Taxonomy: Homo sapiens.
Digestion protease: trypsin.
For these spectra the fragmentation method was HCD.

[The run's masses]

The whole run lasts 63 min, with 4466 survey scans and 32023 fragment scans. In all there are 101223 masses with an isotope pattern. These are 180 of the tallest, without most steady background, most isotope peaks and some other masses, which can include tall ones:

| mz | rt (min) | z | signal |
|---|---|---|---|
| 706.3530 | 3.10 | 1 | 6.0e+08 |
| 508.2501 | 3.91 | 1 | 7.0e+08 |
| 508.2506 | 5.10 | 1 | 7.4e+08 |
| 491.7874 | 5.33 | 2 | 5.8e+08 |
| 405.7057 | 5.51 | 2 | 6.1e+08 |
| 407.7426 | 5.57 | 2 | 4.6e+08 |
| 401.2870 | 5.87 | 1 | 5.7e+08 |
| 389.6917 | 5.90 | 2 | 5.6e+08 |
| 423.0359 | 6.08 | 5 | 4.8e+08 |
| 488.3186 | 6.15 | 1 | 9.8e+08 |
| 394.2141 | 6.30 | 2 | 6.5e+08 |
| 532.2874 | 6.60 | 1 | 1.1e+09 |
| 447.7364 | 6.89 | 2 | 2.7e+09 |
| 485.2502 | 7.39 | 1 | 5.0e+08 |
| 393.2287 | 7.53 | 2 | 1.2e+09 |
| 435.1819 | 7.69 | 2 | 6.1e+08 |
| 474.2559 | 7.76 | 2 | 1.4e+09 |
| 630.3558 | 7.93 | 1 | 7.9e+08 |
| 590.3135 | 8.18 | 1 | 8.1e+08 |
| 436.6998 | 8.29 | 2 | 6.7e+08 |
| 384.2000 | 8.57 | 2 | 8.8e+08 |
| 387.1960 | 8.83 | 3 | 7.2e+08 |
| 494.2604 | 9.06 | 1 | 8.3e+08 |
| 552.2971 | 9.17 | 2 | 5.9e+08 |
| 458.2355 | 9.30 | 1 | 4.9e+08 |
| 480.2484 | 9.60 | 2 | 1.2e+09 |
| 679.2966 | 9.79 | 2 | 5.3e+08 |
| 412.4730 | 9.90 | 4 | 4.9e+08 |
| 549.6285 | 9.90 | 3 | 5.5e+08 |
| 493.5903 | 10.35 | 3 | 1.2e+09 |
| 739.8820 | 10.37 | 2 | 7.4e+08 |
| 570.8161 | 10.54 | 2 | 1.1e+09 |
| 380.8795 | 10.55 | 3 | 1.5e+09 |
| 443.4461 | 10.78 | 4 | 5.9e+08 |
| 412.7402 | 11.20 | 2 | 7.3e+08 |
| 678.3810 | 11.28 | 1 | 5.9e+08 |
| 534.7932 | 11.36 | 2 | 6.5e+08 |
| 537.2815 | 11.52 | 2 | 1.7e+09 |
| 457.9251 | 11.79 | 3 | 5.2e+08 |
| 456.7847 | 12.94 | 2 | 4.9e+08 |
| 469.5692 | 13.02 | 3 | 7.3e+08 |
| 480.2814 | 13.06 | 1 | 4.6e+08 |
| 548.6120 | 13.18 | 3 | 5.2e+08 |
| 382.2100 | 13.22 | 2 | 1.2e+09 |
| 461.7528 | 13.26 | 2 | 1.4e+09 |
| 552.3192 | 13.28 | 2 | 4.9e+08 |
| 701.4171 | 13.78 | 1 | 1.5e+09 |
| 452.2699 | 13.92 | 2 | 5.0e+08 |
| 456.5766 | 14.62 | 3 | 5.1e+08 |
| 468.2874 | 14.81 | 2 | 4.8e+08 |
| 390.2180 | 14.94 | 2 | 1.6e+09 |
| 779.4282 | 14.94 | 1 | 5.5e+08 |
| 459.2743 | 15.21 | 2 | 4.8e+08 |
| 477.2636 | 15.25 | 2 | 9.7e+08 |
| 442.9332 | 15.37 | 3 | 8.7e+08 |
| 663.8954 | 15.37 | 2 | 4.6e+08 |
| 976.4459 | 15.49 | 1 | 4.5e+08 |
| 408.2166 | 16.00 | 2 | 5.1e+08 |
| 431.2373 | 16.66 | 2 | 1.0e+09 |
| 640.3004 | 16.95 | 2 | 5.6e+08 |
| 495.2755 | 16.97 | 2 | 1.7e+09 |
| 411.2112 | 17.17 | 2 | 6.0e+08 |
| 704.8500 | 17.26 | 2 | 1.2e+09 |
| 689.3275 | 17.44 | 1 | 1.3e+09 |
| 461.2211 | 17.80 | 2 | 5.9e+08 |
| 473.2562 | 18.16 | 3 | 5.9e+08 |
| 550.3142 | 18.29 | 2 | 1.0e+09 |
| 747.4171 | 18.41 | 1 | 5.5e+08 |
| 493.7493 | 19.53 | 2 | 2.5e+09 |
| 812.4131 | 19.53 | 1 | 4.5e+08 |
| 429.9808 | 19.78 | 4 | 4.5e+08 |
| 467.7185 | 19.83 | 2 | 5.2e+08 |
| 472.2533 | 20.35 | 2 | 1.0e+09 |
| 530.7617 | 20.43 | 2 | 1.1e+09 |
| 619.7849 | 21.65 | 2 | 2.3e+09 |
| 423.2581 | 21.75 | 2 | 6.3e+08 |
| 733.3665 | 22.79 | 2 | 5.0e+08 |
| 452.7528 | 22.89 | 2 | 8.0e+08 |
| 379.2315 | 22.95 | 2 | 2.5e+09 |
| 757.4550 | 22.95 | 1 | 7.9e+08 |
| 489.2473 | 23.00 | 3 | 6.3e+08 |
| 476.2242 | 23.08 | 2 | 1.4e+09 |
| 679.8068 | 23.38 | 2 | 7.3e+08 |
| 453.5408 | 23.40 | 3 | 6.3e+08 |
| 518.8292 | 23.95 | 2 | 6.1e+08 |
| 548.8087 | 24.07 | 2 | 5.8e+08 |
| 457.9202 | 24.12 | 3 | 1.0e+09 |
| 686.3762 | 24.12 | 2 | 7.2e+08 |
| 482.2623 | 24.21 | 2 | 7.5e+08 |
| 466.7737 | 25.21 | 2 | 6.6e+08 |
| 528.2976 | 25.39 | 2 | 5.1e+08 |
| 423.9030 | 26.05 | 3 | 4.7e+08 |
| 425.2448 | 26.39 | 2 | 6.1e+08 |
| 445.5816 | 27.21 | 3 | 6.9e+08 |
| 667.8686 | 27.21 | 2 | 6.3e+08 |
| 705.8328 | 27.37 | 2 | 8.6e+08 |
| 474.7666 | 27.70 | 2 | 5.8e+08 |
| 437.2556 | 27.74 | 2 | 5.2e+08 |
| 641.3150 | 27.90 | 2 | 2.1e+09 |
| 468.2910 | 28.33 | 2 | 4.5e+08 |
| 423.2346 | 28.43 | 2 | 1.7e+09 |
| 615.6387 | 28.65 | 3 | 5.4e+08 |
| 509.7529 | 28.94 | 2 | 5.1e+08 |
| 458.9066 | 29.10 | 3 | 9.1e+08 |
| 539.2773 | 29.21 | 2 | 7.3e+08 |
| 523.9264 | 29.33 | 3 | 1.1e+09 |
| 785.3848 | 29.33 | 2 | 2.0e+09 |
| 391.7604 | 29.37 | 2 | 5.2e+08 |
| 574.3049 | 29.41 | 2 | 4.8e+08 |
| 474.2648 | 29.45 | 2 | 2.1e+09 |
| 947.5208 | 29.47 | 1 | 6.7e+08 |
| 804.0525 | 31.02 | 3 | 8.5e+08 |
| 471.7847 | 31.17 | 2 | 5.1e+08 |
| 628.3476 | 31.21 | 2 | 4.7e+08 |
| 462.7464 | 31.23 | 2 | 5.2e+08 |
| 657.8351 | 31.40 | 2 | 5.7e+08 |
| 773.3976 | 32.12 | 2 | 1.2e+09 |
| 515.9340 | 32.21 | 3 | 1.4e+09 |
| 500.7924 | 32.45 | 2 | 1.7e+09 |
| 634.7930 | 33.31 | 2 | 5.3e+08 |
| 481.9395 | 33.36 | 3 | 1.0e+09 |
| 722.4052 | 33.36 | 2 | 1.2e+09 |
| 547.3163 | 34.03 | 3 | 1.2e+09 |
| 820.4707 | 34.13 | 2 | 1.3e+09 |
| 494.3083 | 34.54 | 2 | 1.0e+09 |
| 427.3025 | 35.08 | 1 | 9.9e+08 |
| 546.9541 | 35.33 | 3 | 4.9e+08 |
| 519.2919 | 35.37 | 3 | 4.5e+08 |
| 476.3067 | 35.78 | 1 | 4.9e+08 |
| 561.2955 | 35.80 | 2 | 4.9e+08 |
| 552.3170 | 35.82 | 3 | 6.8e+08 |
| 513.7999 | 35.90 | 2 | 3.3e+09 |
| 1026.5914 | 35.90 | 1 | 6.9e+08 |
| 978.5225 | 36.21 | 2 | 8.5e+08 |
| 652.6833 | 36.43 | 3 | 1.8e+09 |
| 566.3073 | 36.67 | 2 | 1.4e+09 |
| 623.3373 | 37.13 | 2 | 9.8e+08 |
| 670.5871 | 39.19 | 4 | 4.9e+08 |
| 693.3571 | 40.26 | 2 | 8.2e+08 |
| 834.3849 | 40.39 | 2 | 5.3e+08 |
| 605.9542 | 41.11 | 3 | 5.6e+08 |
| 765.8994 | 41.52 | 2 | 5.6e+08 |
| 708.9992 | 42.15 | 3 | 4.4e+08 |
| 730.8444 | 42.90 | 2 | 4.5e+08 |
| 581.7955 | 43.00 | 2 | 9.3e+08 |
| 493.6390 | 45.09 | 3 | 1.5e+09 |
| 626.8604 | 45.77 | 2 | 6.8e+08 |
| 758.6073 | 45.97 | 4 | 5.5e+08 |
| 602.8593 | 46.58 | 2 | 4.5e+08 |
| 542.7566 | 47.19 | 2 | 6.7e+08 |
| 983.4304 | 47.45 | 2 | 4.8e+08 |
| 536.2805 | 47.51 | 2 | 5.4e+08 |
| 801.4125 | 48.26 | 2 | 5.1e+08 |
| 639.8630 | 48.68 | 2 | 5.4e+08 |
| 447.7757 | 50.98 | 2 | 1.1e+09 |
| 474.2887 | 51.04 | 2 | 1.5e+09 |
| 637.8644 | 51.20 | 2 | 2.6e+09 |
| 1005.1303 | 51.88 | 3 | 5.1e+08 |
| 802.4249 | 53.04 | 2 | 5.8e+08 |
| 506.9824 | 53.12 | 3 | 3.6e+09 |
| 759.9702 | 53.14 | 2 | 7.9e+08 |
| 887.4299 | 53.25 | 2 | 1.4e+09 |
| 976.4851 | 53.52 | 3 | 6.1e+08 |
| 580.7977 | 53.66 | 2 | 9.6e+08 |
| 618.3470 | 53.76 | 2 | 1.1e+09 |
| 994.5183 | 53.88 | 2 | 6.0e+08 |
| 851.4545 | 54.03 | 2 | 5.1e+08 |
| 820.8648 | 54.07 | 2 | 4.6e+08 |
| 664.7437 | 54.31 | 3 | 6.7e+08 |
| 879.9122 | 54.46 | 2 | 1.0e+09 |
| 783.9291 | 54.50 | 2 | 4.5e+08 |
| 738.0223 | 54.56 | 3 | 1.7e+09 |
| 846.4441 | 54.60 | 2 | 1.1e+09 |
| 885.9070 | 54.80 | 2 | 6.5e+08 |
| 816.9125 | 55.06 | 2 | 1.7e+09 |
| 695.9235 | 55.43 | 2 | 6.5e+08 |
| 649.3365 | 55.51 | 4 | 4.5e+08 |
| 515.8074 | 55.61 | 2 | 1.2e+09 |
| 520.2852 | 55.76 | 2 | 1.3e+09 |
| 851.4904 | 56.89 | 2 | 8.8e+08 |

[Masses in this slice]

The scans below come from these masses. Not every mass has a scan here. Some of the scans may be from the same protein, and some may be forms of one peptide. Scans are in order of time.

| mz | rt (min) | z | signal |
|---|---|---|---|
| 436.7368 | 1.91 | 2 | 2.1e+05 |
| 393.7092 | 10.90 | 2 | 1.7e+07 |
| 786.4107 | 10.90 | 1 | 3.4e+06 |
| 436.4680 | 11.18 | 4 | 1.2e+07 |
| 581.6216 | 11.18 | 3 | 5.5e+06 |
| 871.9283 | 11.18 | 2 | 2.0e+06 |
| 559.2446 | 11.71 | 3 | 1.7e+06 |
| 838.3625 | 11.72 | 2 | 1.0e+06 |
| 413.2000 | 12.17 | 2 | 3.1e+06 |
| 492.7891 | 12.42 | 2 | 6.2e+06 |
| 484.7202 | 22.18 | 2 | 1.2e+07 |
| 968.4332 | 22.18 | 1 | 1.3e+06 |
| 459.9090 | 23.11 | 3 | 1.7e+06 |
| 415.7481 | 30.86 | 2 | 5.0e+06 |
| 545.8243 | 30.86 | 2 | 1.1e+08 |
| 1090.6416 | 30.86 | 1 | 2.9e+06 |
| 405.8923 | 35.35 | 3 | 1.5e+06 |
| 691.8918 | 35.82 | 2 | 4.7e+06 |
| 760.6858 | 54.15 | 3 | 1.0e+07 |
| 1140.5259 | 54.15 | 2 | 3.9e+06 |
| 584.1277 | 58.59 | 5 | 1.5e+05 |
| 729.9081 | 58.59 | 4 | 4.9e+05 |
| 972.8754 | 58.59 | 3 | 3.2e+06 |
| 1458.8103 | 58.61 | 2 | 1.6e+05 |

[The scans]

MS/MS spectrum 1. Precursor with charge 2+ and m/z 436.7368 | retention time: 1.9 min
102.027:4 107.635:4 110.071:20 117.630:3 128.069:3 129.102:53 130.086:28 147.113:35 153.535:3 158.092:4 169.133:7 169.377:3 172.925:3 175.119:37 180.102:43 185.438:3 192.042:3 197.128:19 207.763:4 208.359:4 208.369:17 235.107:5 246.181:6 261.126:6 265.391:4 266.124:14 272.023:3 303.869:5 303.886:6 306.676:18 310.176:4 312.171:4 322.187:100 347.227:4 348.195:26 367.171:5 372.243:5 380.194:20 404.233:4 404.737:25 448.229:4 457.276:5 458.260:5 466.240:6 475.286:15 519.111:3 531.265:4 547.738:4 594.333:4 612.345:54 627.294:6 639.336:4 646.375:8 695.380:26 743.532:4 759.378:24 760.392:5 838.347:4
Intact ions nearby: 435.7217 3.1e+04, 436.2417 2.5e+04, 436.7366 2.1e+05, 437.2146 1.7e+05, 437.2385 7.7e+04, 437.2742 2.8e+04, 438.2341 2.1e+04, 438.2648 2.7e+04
Best candidate: IM[Oxidation]HQTVK [99%]
From: Hexokinase-1 (HK1, P19367)
Marked peaks: 147.113 [y1], 246.181 [y2], 347.227 [y3], 475.286 [y4], 612.345 [y5], 306.676 [y5++], 759.378 [y6], 380.194 [y6++], 261.126 [b2], 627.294 [b5], 129.102 [y1-H2O], 130.086 [y1-NH3], 457.276 [y4-H2O], 458.260 [y4-NH3], 594.333 [y5-H2O], 695.380 [y6-CH4SO], 348.195 [y6-CH4SO++], 197.128 [b2-CH4SO], 404.737 [prec-CH4SO++], 367.171 [int HQT], 466.240 [int HQTV], 110.071 [H immonium]

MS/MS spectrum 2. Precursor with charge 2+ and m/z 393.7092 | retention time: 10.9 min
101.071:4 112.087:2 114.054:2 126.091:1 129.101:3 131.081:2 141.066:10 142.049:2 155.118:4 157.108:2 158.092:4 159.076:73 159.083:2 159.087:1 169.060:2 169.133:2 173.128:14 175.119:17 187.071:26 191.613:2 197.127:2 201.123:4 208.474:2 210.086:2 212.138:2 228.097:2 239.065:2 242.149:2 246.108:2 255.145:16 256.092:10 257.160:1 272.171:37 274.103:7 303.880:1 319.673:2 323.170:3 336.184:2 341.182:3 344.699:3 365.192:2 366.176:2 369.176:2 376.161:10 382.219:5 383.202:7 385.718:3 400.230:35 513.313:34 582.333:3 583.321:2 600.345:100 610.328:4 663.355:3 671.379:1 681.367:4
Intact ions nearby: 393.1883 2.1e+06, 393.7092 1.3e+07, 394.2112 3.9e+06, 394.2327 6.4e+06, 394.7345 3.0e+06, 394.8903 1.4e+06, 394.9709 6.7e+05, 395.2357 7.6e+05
Best candidate: DASLQPR [99%]
From: E3 ubiquitin-protein ligase RNF114 (RNF114, Q9Y508)
Marked peaks: 175.119 [y1], 272.171 [y2], 400.230 [y3], 513.313 [y4], 257.160 [y4++], 600.345 [y5], 671.379 [y6], 187.071 [b2], 274.103 [b3], 157.108 [y1-H2O], 158.092 [y1-NH3], 255.145 [y2-NH3], 382.219 [y3-H2O], 383.202 [y3-NH3], 582.333 [y5-H2O], 583.321 [y5-NH3], 169.060 [b2-H2O], 256.092 [b3-H2O], 369.176 [b4-H2O], 159.076 [a2], 246.108 [a3], 173.128 [int SL-CO], 201.123 [int SL], 242.149 [int LQ], 101.071 [Q immonium], 112.087 [R-NH3 immonium]

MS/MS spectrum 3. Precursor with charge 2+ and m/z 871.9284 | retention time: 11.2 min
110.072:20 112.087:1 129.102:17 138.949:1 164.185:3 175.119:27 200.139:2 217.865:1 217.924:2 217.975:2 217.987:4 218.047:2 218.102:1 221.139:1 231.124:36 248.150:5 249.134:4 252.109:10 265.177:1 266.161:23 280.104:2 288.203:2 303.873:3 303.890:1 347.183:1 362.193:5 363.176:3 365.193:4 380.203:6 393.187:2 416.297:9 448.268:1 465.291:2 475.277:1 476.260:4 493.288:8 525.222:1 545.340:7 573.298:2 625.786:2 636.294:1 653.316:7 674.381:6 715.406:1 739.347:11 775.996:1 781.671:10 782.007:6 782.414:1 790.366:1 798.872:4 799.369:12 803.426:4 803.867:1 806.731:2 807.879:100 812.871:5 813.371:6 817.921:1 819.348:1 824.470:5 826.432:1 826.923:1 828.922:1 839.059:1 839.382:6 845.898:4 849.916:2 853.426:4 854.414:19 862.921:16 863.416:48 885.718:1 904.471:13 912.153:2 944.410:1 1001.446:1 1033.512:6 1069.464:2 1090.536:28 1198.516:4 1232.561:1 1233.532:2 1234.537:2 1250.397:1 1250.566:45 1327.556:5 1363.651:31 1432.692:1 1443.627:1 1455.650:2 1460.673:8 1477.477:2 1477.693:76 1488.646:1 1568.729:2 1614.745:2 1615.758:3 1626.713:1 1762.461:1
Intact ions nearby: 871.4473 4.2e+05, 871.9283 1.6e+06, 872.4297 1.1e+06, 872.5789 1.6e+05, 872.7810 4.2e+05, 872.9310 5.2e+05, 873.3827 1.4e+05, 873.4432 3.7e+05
Best candidate: KHNLC[Carbamidomethyl]GETEEEKIR [99%]
From: Glutathione S-transferase Mu 1 (GSTM1, P09488) (or a close relative)
Marked peaks: 175.119 [y1], 288.203 [y2], 416.297 [y3], 545.340 [y4], 674.381 [y5], 803.426 [y6], 904.471 [y7], 1033.512 [y8], 1090.536 [y9], 1250.566 [y10], 625.786 [y10++], 1363.651 [y11], 1477.693 [y12], 739.347 [y12++], 1614.745 [y13], 807.879 [y13++], 266.161 [b2], 380.203 [b3], 493.288 [b4], 653.316 [b5], 839.382 [b7], 1069.464 [b9], 1198.516 [b10], 1327.556 [b11], 1455.650 [b12], 1568.729 [b13], 1232.561 [y10-H2O], 1233.532 [y10-NH3], 1460.673 [y12-NH3], 798.872 [y13-H2O++], 799.369 [y13-NH3++], 248.150 [b2-H2O], 249.134 [b2-NH3], 362.193 [b3-H2O], 363.176 [b3-NH3], 475.277 [b4-H2O], 476.260 [b4-NH3], 636.294 [b5-NH3], 465.291 [a4], 862.921 [prec-H2O++], 863.416 [prec-NH3++], 252.109 [int HN], 365.193 [int HNL], 525.222 [int HNLC[Carbamidomethyl]], 110.072 [H immonium], 112.087 [R-NH3 immonium], 1234.537 [y10-NH3 isotope], 1615.758 [y13 isotope]

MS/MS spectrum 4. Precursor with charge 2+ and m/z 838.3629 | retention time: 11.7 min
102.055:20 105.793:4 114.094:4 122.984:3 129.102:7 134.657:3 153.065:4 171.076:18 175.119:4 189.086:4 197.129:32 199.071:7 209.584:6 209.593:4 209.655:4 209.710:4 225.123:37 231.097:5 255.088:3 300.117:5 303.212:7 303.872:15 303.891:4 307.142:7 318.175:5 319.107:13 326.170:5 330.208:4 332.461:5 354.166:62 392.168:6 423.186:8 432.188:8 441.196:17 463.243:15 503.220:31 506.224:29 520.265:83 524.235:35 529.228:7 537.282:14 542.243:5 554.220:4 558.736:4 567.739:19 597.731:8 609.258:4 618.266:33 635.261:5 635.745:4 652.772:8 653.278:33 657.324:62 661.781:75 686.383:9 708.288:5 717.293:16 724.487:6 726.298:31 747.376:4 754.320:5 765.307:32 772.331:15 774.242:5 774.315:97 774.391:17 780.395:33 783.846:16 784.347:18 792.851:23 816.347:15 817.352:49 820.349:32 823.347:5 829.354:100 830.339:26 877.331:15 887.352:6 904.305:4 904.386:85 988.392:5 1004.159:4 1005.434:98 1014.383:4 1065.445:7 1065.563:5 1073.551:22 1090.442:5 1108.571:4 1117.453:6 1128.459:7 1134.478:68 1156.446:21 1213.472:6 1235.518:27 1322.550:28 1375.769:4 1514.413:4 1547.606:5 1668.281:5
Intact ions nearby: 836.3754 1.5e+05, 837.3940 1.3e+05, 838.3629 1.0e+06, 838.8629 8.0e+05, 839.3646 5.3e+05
Best candidate: [Gln->pyro-Glu]-QIESTETSC[Carbamidomethyl]HGC[Carbamidomethyl]RK [99%]
From: E3 ubiquitin-protein ligase RNF114 (RNF114, Q9Y508)
Marked peaks: 303.212 [y2], 463.243 [y3], 520.265 [y4], 657.324 [y5], 817.352 [y6], 904.386 [y7], 1005.434 [y8], 503.220 [y8++], 1134.478 [y9], 567.739 [y9++], 1235.518 [y10], 618.266 [y10++], 1322.550 [y11], 661.781 [y11++], 726.298 [y12++], 225.123 [b2], 354.166 [b3], 441.196 [b4], 542.243 [b5], 772.331 [b7], 1156.446 [b10], 1213.472 [b11], 765.307 [b13++], 129.102 [y1-H2O], 887.352 [y7-NH3], 988.392 [y8-NH3], 1117.453 [y9-NH3], 558.736 [y9-H2O++], 609.258 [y10-H2O++], 652.772 [y11-H2O++], 717.293 [y12-H2O++], 423.186 [b4-H2O], 524.235 [b5-H2O], 653.278 [b6-H2O], 754.320 [b7-H2O], 197.129 [a2], 326.170 [a3], 1128.459 [a10], 829.354 [prec-H2O++], 171.076 [int ST-H2O], 189.086 [int ST], 231.097 [int TE], 102.055 [E immonium]

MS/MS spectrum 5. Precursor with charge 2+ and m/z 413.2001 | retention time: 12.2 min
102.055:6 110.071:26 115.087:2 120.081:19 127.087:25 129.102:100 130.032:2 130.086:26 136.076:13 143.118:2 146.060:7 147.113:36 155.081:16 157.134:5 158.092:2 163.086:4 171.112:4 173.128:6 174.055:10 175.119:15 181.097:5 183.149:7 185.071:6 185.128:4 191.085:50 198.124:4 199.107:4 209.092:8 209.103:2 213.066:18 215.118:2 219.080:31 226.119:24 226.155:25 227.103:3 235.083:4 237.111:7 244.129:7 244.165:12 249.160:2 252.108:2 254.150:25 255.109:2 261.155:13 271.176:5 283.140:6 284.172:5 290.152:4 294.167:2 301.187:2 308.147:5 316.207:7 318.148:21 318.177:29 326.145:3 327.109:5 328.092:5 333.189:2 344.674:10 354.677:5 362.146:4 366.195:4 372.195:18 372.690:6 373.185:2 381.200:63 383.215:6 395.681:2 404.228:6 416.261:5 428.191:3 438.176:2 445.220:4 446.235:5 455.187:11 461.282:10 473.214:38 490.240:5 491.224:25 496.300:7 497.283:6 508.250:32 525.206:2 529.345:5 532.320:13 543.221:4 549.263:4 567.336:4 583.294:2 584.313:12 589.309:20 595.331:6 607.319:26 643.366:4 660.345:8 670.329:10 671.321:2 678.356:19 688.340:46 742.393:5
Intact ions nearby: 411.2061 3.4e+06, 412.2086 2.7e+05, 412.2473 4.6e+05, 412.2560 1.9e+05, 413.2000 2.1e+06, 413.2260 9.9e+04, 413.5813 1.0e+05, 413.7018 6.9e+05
Best candidate: M[Oxidation]AVW[Trp->Kynurenin]GNK [90%]
From: Glutathione S-transferase Mu 1 (GSTM1, P09488) (or a close relative)
Marked peaks: 147.113 [y1], 261.155 [y2], 318.177 [y3], 508.250 [y4], 607.319 [y5], 678.356 [y6], 219.080 [b2], 318.148 [b3], 129.102 [y1-H2O], 130.086 [y1-NH3], 244.129 [y2-NH3], 490.240 [y4-H2O], 491.224 [y4-NH3], 155.081 [b2-CH4SO], 254.150 [b3-CH4SO], 191.085 [a2], 290.152 [a3], 381.200 [prec-CH4SO++], 362.146 [int W[Trp->Kynurenin]GN]

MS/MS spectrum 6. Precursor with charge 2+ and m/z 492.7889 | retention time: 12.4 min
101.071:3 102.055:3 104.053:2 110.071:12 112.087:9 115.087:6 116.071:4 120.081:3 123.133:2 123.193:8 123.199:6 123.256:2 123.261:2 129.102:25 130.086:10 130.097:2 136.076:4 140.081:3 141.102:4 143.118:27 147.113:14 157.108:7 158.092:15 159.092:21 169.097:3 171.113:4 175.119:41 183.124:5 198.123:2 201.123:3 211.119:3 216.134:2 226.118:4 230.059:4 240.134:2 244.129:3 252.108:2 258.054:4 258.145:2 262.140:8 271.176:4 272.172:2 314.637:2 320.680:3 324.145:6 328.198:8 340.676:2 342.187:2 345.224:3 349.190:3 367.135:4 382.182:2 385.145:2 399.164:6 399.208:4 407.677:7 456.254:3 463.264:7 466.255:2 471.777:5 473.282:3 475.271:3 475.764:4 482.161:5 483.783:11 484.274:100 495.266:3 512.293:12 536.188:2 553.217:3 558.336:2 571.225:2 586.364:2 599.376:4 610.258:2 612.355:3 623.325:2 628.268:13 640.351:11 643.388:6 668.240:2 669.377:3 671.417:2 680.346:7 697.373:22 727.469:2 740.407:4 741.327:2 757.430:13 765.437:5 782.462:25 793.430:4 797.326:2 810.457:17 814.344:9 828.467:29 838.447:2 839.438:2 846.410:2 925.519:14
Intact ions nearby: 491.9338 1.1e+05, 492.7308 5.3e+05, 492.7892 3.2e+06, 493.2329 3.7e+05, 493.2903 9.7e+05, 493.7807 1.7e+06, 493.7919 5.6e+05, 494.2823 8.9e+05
Best candidate: RANGIQGLR [99%]
From: Insulin-degrading enzyme (IDE, P14735)
Marked peaks: 175.119 [y1], 345.224 [y3], 473.282 [y4], 586.364 [y5], 643.388 [y6], 757.430 [y7], 828.467 [y8], 342.187 [b3], 399.208 [b4], 512.293 [b5], 640.351 [b6], 320.680 [b6++], 697.373 [b7], 349.190 [b7++], 810.457 [b8], 157.108 [y1-H2O], 158.092 [y1-NH3], 271.176 [y2-NH3], 328.198 [y3-NH3], 456.254 [y4-NH3], 740.407 [y7-NH3], 211.119 [b2-NH3], 382.182 [b4-NH3], 495.266 [b5-NH3], 623.325 [b6-NH3], 680.346 [b7-NH3], 340.676 [b7-NH3++], 793.430 [b8-NH3], 612.355 [a6], 669.377 [a7], 782.462 [a8], 483.783 [prec-H2O++], 484.274 [prec-NH3++], 143.118 [int GI-CO], 171.113 [int GI], 101.071 [Q immonium], 112.087 [R-NH3 immonium]

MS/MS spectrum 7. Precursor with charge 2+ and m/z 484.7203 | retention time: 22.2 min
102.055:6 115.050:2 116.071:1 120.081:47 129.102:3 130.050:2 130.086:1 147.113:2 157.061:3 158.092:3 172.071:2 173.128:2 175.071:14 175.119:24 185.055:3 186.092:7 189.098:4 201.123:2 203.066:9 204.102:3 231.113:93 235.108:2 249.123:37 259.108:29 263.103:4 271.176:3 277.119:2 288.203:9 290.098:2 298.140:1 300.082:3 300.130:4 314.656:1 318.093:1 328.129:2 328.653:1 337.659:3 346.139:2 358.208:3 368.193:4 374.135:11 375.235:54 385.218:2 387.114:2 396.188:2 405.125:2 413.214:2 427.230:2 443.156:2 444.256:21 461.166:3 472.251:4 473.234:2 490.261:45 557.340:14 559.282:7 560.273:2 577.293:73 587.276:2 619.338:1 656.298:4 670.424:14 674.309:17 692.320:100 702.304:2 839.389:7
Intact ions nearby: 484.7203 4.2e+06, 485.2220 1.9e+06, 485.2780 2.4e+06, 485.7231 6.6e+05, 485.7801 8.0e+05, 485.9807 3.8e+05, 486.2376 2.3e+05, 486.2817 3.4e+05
Best candidate: EFDSDSLR [99%]
From: Ankyrin-3 (ANK3, Q12955)
Marked peaks: 175.119 [y1], 288.203 [y2], 375.235 [y3], 490.261 [y4], 577.293 [y5], 692.320 [y6], 839.389 [y7], 277.119 [b2], 158.092 [y1-NH3], 271.176 [y2-NH3], 358.208 [y3-NH3], 472.251 [y4-H2O], 473.234 [y4-NH3], 559.282 [y5-H2O], 560.273 [y5-NH3], 674.309 [y6-H2O], 337.659 [y6-H2O++], 259.108 [b2-H2O], 374.135 [b3-H2O], 461.166 [b4-H2O], 102.055 [a1], 249.123 [a2], 173.128 [int SL-CO], 175.071 [int DS-CO], 185.055 [int DS-H2O], 201.123 [int SL], 203.066 [int DS], 235.108 [int FD-CO], 263.103 [int FD], 290.098 [int SDS], 300.082 [int DSD-H2O], 318.093 [int DSD], 405.125 [int DSDS], 120.081 [F immonium]
Likely also present: GGGQIIPTAR (2+), giving 115.050 [b2], 172.071 [b3], 300.130 [b4], 413.214 [b5], 444.256 [y4], 557.340 [y5], 670.424 [y6]

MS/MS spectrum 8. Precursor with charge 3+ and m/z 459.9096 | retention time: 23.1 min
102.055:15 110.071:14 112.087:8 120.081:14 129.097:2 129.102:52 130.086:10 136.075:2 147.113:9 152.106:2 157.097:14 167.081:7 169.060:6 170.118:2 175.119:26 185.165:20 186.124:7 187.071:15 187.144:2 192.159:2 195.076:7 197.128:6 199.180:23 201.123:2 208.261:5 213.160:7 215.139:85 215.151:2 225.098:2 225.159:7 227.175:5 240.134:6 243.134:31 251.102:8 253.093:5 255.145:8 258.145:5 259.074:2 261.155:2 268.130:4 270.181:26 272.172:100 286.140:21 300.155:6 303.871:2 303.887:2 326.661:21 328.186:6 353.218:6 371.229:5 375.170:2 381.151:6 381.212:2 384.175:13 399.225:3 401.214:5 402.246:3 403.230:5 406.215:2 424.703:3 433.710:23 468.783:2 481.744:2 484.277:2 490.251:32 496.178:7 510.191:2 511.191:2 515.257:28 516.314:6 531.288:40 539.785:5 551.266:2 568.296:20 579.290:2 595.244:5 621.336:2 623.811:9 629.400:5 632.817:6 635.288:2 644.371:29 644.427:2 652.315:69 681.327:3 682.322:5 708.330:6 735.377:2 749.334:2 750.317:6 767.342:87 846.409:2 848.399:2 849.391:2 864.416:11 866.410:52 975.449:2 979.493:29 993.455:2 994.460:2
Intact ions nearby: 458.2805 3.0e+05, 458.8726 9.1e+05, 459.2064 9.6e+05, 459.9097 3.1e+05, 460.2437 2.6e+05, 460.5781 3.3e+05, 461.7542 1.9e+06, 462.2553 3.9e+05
Best candidate: LEGVLVN[Deamidated]HNEPR [99%]
From: Myopalladin (MYPN, Q86TC9)
Marked peaks: 175.119 [y1], 272.172 [y2], 401.214 [y3], 515.257 [y4], 652.315 [y5], 326.661 [y5++], 767.342 [y6], 384.175 [y6++], 866.410 [y7], 433.710 [y7++], 979.493 [y8], 490.251 [y8++], 539.785 [y9++], 568.296 [y10++], 632.817 [y11++], 243.134 [b2], 300.155 [b3], 399.225 [b4], 255.145 [y2-NH3], 635.288 [y5-NH3], 749.334 [y6-H2O], 750.317 [y6-NH3], 375.170 [y6-H2O++], 848.399 [y7-H2O], 849.391 [y7-NH3], 424.703 [y7-H2O++], 623.811 [y11-H2O++], 381.212 [b4-H2O], 215.139 [a2], 371.229 [a4], 129.102 [int GV-CO], 157.097 [int GV], 169.060 [int EG-H2O], 185.165 [int VL-CO], 187.071 [int EG], 213.160 [int VL], 225.098 [int N[Deamidated]H-CO], 253.093 [int N[Deamidated]H], 268.130 [int EGV-H2O], 270.181 [int GVL], 286.140 [int EGV], 328.186 [int LVN[Deamidated]], 381.151 [int HNE], 496.178 [int N[Deamidated]HNE], 102.055 [E immonium], 110.071 [H immonium], 112.087 [R-NH3 immonium]

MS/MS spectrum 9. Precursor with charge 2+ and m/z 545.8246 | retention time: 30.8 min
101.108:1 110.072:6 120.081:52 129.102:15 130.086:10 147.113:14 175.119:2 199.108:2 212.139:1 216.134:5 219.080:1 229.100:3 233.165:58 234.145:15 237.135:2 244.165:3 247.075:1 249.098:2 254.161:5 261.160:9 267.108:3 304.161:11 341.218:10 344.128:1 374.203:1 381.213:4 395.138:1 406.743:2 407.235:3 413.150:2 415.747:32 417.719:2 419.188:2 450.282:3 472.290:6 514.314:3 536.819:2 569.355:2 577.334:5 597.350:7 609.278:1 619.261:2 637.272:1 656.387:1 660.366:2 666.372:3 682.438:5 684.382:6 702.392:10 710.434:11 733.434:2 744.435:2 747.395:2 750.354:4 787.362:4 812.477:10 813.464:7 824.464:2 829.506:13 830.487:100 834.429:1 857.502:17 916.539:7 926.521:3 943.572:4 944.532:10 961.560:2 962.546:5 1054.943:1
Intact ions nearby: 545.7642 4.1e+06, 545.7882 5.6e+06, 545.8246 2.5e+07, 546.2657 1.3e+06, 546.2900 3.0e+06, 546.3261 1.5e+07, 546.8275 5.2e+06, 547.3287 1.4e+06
Best candidate: FLPRPVFSK [99%]
From: Glutathione S-transferase Mu 1 (GSTM1, P09488)
Marked peaks: 147.113 [y1], 234.145 [y2], 381.213 [y3], 577.334 [y5], 733.434 [y6], 830.487 [y7], 415.747 [y7++], 943.572 [y8], 472.290 [y8++], 261.160 [b2], 514.314 [b4], 710.434 [b6], 857.502 [b7], 944.532 [b8], 129.102 [y1-H2O], 130.086 [y1-NH3], 216.134 [y2-H2O], 812.477 [y7-H2O], 813.464 [y7-NH3], 406.743 [y7-H2O++], 407.235 [y7-NH3++], 926.521 [b8-H2O], 233.165 [a2], 682.438 [a6], 829.506 [a7], 916.539 [a8], 536.819 [prec-H2O++], 254.161 [int PR], 450.282 [int PRPV], 597.350 [int PRPVF], 684.382 [int PRPVFS], 101.108 [K immonium], 120.081 [F immonium]

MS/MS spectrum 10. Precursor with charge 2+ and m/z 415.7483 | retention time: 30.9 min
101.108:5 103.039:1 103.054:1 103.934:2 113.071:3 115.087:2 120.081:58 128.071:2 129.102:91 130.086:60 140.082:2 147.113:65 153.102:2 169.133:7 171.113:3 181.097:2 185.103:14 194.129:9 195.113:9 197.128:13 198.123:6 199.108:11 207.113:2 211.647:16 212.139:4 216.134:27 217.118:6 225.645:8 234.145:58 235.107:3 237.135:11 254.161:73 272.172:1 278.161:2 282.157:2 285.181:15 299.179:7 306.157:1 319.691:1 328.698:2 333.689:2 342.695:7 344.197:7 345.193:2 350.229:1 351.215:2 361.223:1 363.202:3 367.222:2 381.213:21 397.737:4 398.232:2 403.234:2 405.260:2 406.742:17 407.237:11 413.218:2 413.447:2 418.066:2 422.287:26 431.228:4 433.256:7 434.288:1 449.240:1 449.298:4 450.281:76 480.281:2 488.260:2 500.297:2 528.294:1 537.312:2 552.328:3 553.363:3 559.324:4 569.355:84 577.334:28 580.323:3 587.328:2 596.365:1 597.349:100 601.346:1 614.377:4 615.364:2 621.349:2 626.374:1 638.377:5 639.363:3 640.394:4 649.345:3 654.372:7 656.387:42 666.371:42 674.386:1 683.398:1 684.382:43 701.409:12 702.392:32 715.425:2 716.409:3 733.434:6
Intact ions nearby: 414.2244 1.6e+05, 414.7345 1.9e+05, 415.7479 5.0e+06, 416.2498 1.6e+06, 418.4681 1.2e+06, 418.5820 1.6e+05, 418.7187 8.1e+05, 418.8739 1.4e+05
Relative to scan 9, this peptide measures about 260.15 Da lighter. The two peak together, so the shorter may have broken off the longer in the ion source. Recurring here: that scan's y1, y2, y3, y5 and y6. Moved by the same mass: scan 9's b4 to 254.161 (b2 here), b6 to 450.281 (b4 here), b7 to 597.349 (b5 here), b8 to 684.382 (b6 here).
Best candidate: PRPVFSK [99%]
From: Glutathione S-transferase Mu 1 (GSTM1, P09488)
Marked peaks: 147.113 [y1], 234.145 [y2], 381.213 [y3], 480.281 [y4], 577.334 [y5], 733.434 [y6], 367.222 [y6++], 254.161 [b2], 351.215 [b3], 450.281 [b4], 225.645 [b4++], 597.349 [b5], 299.179 [b5++], 684.382 [b6], 342.695 [b6++], 129.102 [y1-H2O], 130.086 [y1-NH3], 216.134 [y2-H2O], 217.118 [y2-NH3], 363.202 [y3-H2O], 559.324 [y5-H2O], 715.425 [y6-H2O], 716.409 [y6-NH3], 237.135 [b2-NH3], 433.256 [b4-NH3], 580.323 [b5-NH3], 666.371 [b6-H2O], 333.689 [b6-H2O++], 422.287 [a4], 569.355 [a5], 656.387 [a6], 406.742 [prec-H2O++], 407.237 [prec-NH3++], 169.133 [int PV-CO], 197.128 [int PV], 207.113 [int FS-CO], 235.107 [int FS], 344.197 [int PVF], 431.228 [int PVFS], 500.297 [int RPVF], 101.108 [K immonium], 120.081 [F immonium]

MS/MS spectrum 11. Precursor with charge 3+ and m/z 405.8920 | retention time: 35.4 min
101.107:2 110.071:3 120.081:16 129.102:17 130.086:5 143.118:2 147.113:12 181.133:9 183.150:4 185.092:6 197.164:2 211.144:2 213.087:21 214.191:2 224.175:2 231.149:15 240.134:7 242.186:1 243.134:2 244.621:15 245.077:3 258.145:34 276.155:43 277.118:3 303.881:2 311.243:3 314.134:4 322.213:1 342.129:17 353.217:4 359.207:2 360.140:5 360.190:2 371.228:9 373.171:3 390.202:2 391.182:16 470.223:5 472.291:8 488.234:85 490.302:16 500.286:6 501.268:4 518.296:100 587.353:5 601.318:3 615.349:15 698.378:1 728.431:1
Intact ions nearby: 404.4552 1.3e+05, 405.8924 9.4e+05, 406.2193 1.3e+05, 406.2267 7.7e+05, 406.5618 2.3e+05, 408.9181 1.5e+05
Best candidate: KIEFPLPDEK [99%]
From: 26S proteasome regulatory subunit 4 (PSMC1, P62191)
Marked peaks: 147.113 [y1], 276.155 [y2], 391.182 [y3], 488.234 [y4], 244.621 [y4++], 601.318 [y5], 698.378 [y6], 242.186 [b2], 371.228 [b3], 518.296 [b4], 615.349 [b5], 728.431 [b6], 129.102 [y1-H2O], 130.086 [y1-NH3], 258.145 [y2-H2O], 373.171 [y3-H2O], 470.223 [y4-H2O], 224.175 [b2-H2O], 353.217 [b3-H2O], 500.286 [b4-H2O], 501.268 [b4-NH3], 101.107 [a1], 214.191 [a2], 490.302 [a4], 587.353 [a5], 183.150 [int PL-CO], 185.092 [int PD-CO], 211.144 [int PL], 213.087 [int PD], 243.134 [int IE], 245.077 [int DE], 277.118 [int EF], 342.129 [int PDE], 390.202 [int IEF], 120.081 [F immonium]

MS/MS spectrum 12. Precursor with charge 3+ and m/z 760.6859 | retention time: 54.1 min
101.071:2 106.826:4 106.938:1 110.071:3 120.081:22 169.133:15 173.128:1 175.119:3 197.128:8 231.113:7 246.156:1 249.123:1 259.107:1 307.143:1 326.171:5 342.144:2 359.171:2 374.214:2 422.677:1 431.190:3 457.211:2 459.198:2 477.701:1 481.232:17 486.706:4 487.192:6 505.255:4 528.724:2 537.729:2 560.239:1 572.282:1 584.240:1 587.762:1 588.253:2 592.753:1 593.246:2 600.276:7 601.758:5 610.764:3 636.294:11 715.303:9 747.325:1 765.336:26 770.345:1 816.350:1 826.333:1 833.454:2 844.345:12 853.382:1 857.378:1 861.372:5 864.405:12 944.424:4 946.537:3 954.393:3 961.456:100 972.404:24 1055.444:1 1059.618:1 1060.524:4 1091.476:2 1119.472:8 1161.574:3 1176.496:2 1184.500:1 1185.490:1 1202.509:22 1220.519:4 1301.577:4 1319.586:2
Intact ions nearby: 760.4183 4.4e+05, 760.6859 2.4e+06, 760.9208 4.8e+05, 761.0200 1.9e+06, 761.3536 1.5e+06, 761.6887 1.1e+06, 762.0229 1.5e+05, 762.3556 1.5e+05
Best candidate: DSFHLDEQFTVPVEMMQAR [99%]
From: Alpha-2-antiplasmin (SERPINF2, P08697)
Marked peaks: 175.119 [y1], 246.156 [y2], 374.214 [y3], 505.255 [y4], 636.294 [y5], 765.336 [y6], 864.405 [y7], 961.456 [y8], 481.232 [y8++], 1060.524 [y9], 1161.574 [y10], 487.192 [b4], 600.276 [b5], 715.303 [b6], 844.345 [b7], 422.677 [b7++], 972.404 [b8], 486.706 [b8++], 1119.472 [b9], 560.239 [b9++], 1220.519 [b10], 610.764 [b10++], 1319.586 [b11], 747.325 [y6-H2O], 944.424 [y8-NH3], 572.282 [y10-H2O++], 826.333 [b7-H2O], 954.393 [b8-H2O], 477.701 [b8-H2O++], 1202.509 [b10-H2O], 601.758 [b10-H2O++], 1301.577 [b11-H2O], 459.198 [a4], 816.350 [a7], 1091.476 [a9], 169.133 [int VP-CO], 197.128 [int VP], 231.113 [int FT-H2O], 249.123 [int FT], 326.171 [int PVE], 457.211 [int PVEM], 588.253 [int PVEMM], 101.071 [Q immonium], 110.071 [H immonium], 120.081 [F immonium]

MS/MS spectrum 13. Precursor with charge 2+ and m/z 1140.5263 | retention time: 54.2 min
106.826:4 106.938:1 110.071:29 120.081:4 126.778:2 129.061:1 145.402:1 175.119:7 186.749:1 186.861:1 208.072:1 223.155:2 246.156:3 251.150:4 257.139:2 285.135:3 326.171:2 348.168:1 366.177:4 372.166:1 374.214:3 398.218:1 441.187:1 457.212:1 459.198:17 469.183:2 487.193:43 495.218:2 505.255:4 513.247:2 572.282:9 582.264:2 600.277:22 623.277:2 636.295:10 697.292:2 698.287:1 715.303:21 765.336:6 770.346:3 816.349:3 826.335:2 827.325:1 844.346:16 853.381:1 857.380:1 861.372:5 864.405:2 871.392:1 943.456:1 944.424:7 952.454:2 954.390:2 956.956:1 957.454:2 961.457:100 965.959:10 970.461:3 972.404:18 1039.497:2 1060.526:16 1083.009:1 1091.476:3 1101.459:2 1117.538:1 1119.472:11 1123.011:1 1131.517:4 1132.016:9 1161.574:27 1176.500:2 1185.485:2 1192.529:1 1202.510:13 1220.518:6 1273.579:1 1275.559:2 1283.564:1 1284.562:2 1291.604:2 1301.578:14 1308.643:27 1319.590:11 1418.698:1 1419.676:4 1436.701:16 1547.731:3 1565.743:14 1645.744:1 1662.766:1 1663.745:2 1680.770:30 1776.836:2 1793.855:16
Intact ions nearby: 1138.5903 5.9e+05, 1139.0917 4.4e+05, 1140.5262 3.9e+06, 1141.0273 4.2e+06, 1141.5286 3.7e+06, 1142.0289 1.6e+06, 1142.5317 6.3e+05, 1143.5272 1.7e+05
The same neutral mass as scan 12, at another charge and at about the same time. The peaks in common include that scan's y3, y4, y5, y6, y7, y8, y9 and y10.
Best candidate: DSFHLDEQFTVPVEMMQAR [99%]
From: Alpha-2-antiplasmin (SERPINF2, P08697)
Marked peaks: 175.119 [y1], 246.156 [y2], 374.214 [y3], 505.255 [y4], 636.295 [y5], 765.336 [y6], 864.405 [y7], 961.457 [y8], 1060.526 [y9], 1161.574 [y10], 1308.643 [y11], 1436.701 [y12], 1565.743 [y13], 1680.770 [y14], 1793.855 [y15], 965.959 [y16++], 1039.497 [y17++], 1083.009 [y18++], 487.193 [b4], 600.277 [b5], 715.303 [b6], 844.346 [b7], 972.404 [b8], 1119.472 [b9], 1220.518 [b10], 1319.590 [b11], 943.456 [y8-H2O], 944.424 [y8-NH3], 572.282 [y10-H2O++], 1418.698 [y12-H2O], 1419.676 [y12-NH3], 1547.731 [y13-H2O], 1662.766 [y14-H2O], 1663.745 [y14-NH3], 1776.836 [y15-NH3], 956.956 [y16-H2O++], 957.454 [y16-NH3++], 469.183 [b4-H2O], 582.264 [b5-H2O], 697.292 [b6-H2O], 826.335 [b7-H2O], 954.390 [b8-H2O], 1101.459 [b9-H2O], 1202.510 [b10-H2O], 1301.578 [b11-H2O], 459.198 [a4], 816.349 [a7], 1091.476 [a9], 1192.529 [a10], 1131.517 [prec-H2O++], 1132.016 [prec-NH3++], 223.155 [int HL-CO], 251.150 [int HL], 257.139 [int FH-CO], 285.135 [int FH], 326.171 [int PVE], 366.177 [int HLD], 372.166 [int SFH], 398.218 [int FHL], 457.212 [int PVEM], 495.218 [int HLDE], 513.247 [int FHLD], 110.071 [H immonium], 120.081 [F immonium]

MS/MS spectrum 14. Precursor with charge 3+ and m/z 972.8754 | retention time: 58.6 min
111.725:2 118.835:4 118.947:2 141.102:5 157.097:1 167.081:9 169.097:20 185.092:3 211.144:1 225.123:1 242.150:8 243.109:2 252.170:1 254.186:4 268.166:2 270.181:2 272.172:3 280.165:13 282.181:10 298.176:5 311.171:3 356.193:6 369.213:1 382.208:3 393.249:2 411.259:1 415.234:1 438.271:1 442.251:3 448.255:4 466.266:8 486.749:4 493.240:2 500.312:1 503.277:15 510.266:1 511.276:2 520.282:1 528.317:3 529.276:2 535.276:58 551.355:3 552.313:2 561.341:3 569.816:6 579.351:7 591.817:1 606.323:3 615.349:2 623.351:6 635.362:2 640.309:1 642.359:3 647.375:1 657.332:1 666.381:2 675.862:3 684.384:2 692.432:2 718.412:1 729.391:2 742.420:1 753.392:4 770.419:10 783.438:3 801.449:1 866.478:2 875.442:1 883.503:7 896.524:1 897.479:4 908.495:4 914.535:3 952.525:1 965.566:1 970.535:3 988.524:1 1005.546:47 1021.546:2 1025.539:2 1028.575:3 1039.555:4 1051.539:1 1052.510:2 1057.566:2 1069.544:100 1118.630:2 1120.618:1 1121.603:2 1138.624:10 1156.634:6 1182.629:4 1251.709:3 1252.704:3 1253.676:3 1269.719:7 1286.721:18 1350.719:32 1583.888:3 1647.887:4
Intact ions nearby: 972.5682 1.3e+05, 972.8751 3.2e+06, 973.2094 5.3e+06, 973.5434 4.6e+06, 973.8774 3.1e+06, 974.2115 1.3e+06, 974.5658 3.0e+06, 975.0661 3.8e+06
Best candidate: IQNPVAFLSSVLPSLPAIPPTNAM[Oxidation]GLPR [99%]
From: Myopalladin (MYPN, Q86TC9)
Marked peaks: 272.172 [y2], 875.442 [y8], 486.749 [y9++], 1069.544 [y10], 535.276 [y10++], 1182.629 [y11], 591.817 [y11++], 1253.676 [y12], 1350.719 [y13], 675.862 [y13++], 1647.887 [y16], 242.150 [b2], 356.193 [b3], 552.313 [b5], 623.351 [b6], 770.419 [b7], 883.503 [b8], 970.535 [b9], 1057.566 [b10], 1156.634 [b11], 1269.719 [b12], 908.495 [y9-CH4SO], 1005.546 [y10-CH4SO], 1051.539 [y10-H2O], 1052.510 [y10-NH3], 503.277 [y10-CH4SO++], 1118.630 [y11-CH4SO], 1286.721 [y13-CH4SO], 1583.888 [y16-CH4SO], 225.123 [b2-NH3], 606.323 [b6-NH3], 753.392 [b7-NH3], 866.478 [b8-NH3], 952.525 [b9-H2O], 1039.555 [b10-H2O], 1138.624 [b11-H2O], 1251.709 [b12-H2O], 742.420 [a7], 141.102 [int PA-CO], 157.097 [int PS-CO], 167.081 [int PS-H2O], 169.097 [int PA], 185.092 [int PS], 211.144 [int LP], 243.109 [int QN], 268.166 [int PVA], 280.165 [int LPS-H2O], 282.181 [int LPA], 298.176 [int LPS], 311.171 [int NPV], 369.213 [int SLPA], 382.208 [int NPVA], 411.259 [int LPSL], 415.234 [int PVAF], 466.266 [int PSLPA], 528.317 [int PVAFL], 579.351 [int PSLPAI], 615.349 [int PVAFLS], 1252.704 [b12-H2O isotope]

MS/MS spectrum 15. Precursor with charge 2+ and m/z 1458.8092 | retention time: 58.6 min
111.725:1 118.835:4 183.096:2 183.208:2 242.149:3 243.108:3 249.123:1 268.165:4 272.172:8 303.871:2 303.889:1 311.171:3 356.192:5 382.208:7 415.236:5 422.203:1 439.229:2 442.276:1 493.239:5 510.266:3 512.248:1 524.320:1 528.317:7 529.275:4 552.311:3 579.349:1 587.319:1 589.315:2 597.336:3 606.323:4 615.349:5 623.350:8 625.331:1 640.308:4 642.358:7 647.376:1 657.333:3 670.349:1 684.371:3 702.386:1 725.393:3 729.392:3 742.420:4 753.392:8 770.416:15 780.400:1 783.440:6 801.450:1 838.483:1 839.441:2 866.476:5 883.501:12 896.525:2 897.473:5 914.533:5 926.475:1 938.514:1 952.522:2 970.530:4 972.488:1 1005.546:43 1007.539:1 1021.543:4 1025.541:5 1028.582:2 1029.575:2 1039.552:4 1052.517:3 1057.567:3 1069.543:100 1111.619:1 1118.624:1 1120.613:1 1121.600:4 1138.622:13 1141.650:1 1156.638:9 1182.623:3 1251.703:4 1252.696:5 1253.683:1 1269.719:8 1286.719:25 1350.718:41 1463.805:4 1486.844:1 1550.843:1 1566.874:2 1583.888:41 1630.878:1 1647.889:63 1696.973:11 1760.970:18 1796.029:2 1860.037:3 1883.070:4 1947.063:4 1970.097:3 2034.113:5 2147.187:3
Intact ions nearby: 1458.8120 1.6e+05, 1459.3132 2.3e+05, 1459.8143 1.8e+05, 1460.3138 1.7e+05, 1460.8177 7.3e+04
Same neutral mass as scan 14, in a different charge state and at about the same time. Shared peaks include that scan's b10, b11, b12, y2, y10, y11, y13 and y16.
Best candidate: IQNPVAFLSSVLPSLPAIPPTNAM[Oxidation]GLPR [99%]
From: Myopalladin (MYPN, Q86TC9)
Marked peaks: 272.172 [y2], 442.276 [y4], 589.315 [y5], 972.488 [y9], 1069.543 [y10], 1182.623 [y11], 1350.718 [y13], 1463.805 [y14], 1550.843 [y15], 1647.889 [y16], 1760.970 [y17], 1860.037 [y18], 1947.063 [y19], 2034.113 [y20], 2147.187 [y21], 242.149 [b2], 356.192 [b3], 552.311 [b5], 623.350 [b6], 770.416 [b7], 883.501 [b8], 970.530 [b9], 1057.567 [b10], 1156.638 [b11], 1269.719 [b12], 1566.874 [b15], 1005.546 [y10-CH4SO], 1052.517 [y10-NH3], 1118.624 [y11-CH4SO], 1286.719 [y13-CH4SO], 1486.844 [y15-CH4SO], 1583.888 [y16-CH4SO], 1630.878 [y16-NH3], 1696.973 [y17-CH4SO], 1796.029 [y18-CH4SO], 1883.070 [y19-CH4SO], 1970.097 [y20-CH4SO], 606.323 [b6-NH3], 753.392 [b7-NH3], 866.476 [b8-NH3], 952.522 [b9-H2O], 1039.552 [b10-H2O], 1138.622 [b11-H2O], 1251.703 [b12-H2O], 1252.696 [b12-NH3], 524.320 [a5], 742.420 [a7], 1029.575 [a10], 243.108 [int QN], 268.165 [int PVA], 311.171 [int NPV], 382.208 [int NPVA], 415.236 [int PVAF], 439.229 [int QNPV], 528.317 [int PVAFL], 579.349 [int PSLPAI], 615.349 [int PVAFLS]

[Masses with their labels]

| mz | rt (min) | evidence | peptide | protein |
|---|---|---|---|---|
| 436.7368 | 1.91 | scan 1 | IM[Oxidation]HQTVK | HK1 |
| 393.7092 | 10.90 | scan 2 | DASLQPR | RNF114 |
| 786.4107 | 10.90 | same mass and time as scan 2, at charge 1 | DASLQPR | RNF114 |
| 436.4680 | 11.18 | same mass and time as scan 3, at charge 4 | KHNLC[Carbamidomethyl]GETEEEKIR | GSTM1 (or a close relative) |
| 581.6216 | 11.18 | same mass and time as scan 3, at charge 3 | KHNLC[Carbamidomethyl]GETEEEKIR | GSTM1 (or a close relative) |
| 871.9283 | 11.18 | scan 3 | KHNLC[Carbamidomethyl]GETEEEKIR | GSTM1 (or a close relative) |
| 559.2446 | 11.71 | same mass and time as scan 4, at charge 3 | [Gln->pyro-Glu]-QIESTETSC[Carbamidomethyl]HGC[Carbamidomethyl]RK | RNF114 |
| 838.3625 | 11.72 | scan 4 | [Gln->pyro-Glu]-QIESTETSC[Carbamidomethyl]HGC[Carbamidomethyl]RK | RNF114 |
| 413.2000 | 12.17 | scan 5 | M[Oxidation]AVW[Trp->Kynurenin]GNK | GSTM1 (or a close relative) |
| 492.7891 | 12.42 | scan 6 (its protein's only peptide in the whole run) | RANGIQGLR | IDE (rests on one peptide) |
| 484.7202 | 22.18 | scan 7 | EFDSDSLR | ANK3 |
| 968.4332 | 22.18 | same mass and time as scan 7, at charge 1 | EFDSDSLR | ANK3 |
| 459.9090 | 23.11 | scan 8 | LEGVLVN[Deamidated]HNEPR | MYPN |
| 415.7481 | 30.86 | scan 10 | PRPVFSK | GSTM1 |
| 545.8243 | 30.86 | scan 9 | FLPRPVFSK | GSTM1 |
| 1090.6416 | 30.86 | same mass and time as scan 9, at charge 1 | FLPRPVFSK | GSTM1 |
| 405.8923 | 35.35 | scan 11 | KIEFPLPDEK | PSMC1 |
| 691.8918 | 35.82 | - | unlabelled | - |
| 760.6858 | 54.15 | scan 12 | DSFHLDEQFTVPVEMMQAR | SERPINF2 |
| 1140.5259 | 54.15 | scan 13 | DSFHLDEQFTVPVEMMQAR | SERPINF2 |
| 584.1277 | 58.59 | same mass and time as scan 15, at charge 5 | IQNPVAFLSSVLPSLPAIPPTNAM[Oxidation]GLPR | MYPN |
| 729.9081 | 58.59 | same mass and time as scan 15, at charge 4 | IQNPVAFLSSVLPSLPAIPPTNAM[Oxidation]GLPR | MYPN |
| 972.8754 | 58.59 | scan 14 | IQNPVAFLSSVLPSLPAIPPTNAM[Oxidation]GLPR | MYPN |
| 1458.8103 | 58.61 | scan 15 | IQNPVAFLSSVLPSLPAIPPTNAM[Oxidation]GLPR | MYPN |

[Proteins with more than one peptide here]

- Scans 2 and 4: 2 peptides of E3 ubiquitin-protein ligase RNF114 (RNF114, Q9Y508). These scans cover residues 83-96 and 127-133 of its 228 residues.
- Scans 3, 5, 9 and 10: 4 peptides of Glutathione S-transferase Mu 1 (GSTM1, P09488). These scans cover residues 83-96 and 203-218 of its 218 residues. 2 of the peptides could also come from a close relative.
- Scans 8, 14 and 15: 2 peptides of Myopalladin (MYPN, Q86TC9). These scans cover residues 578-589 and 823-850 of its 1320 residues.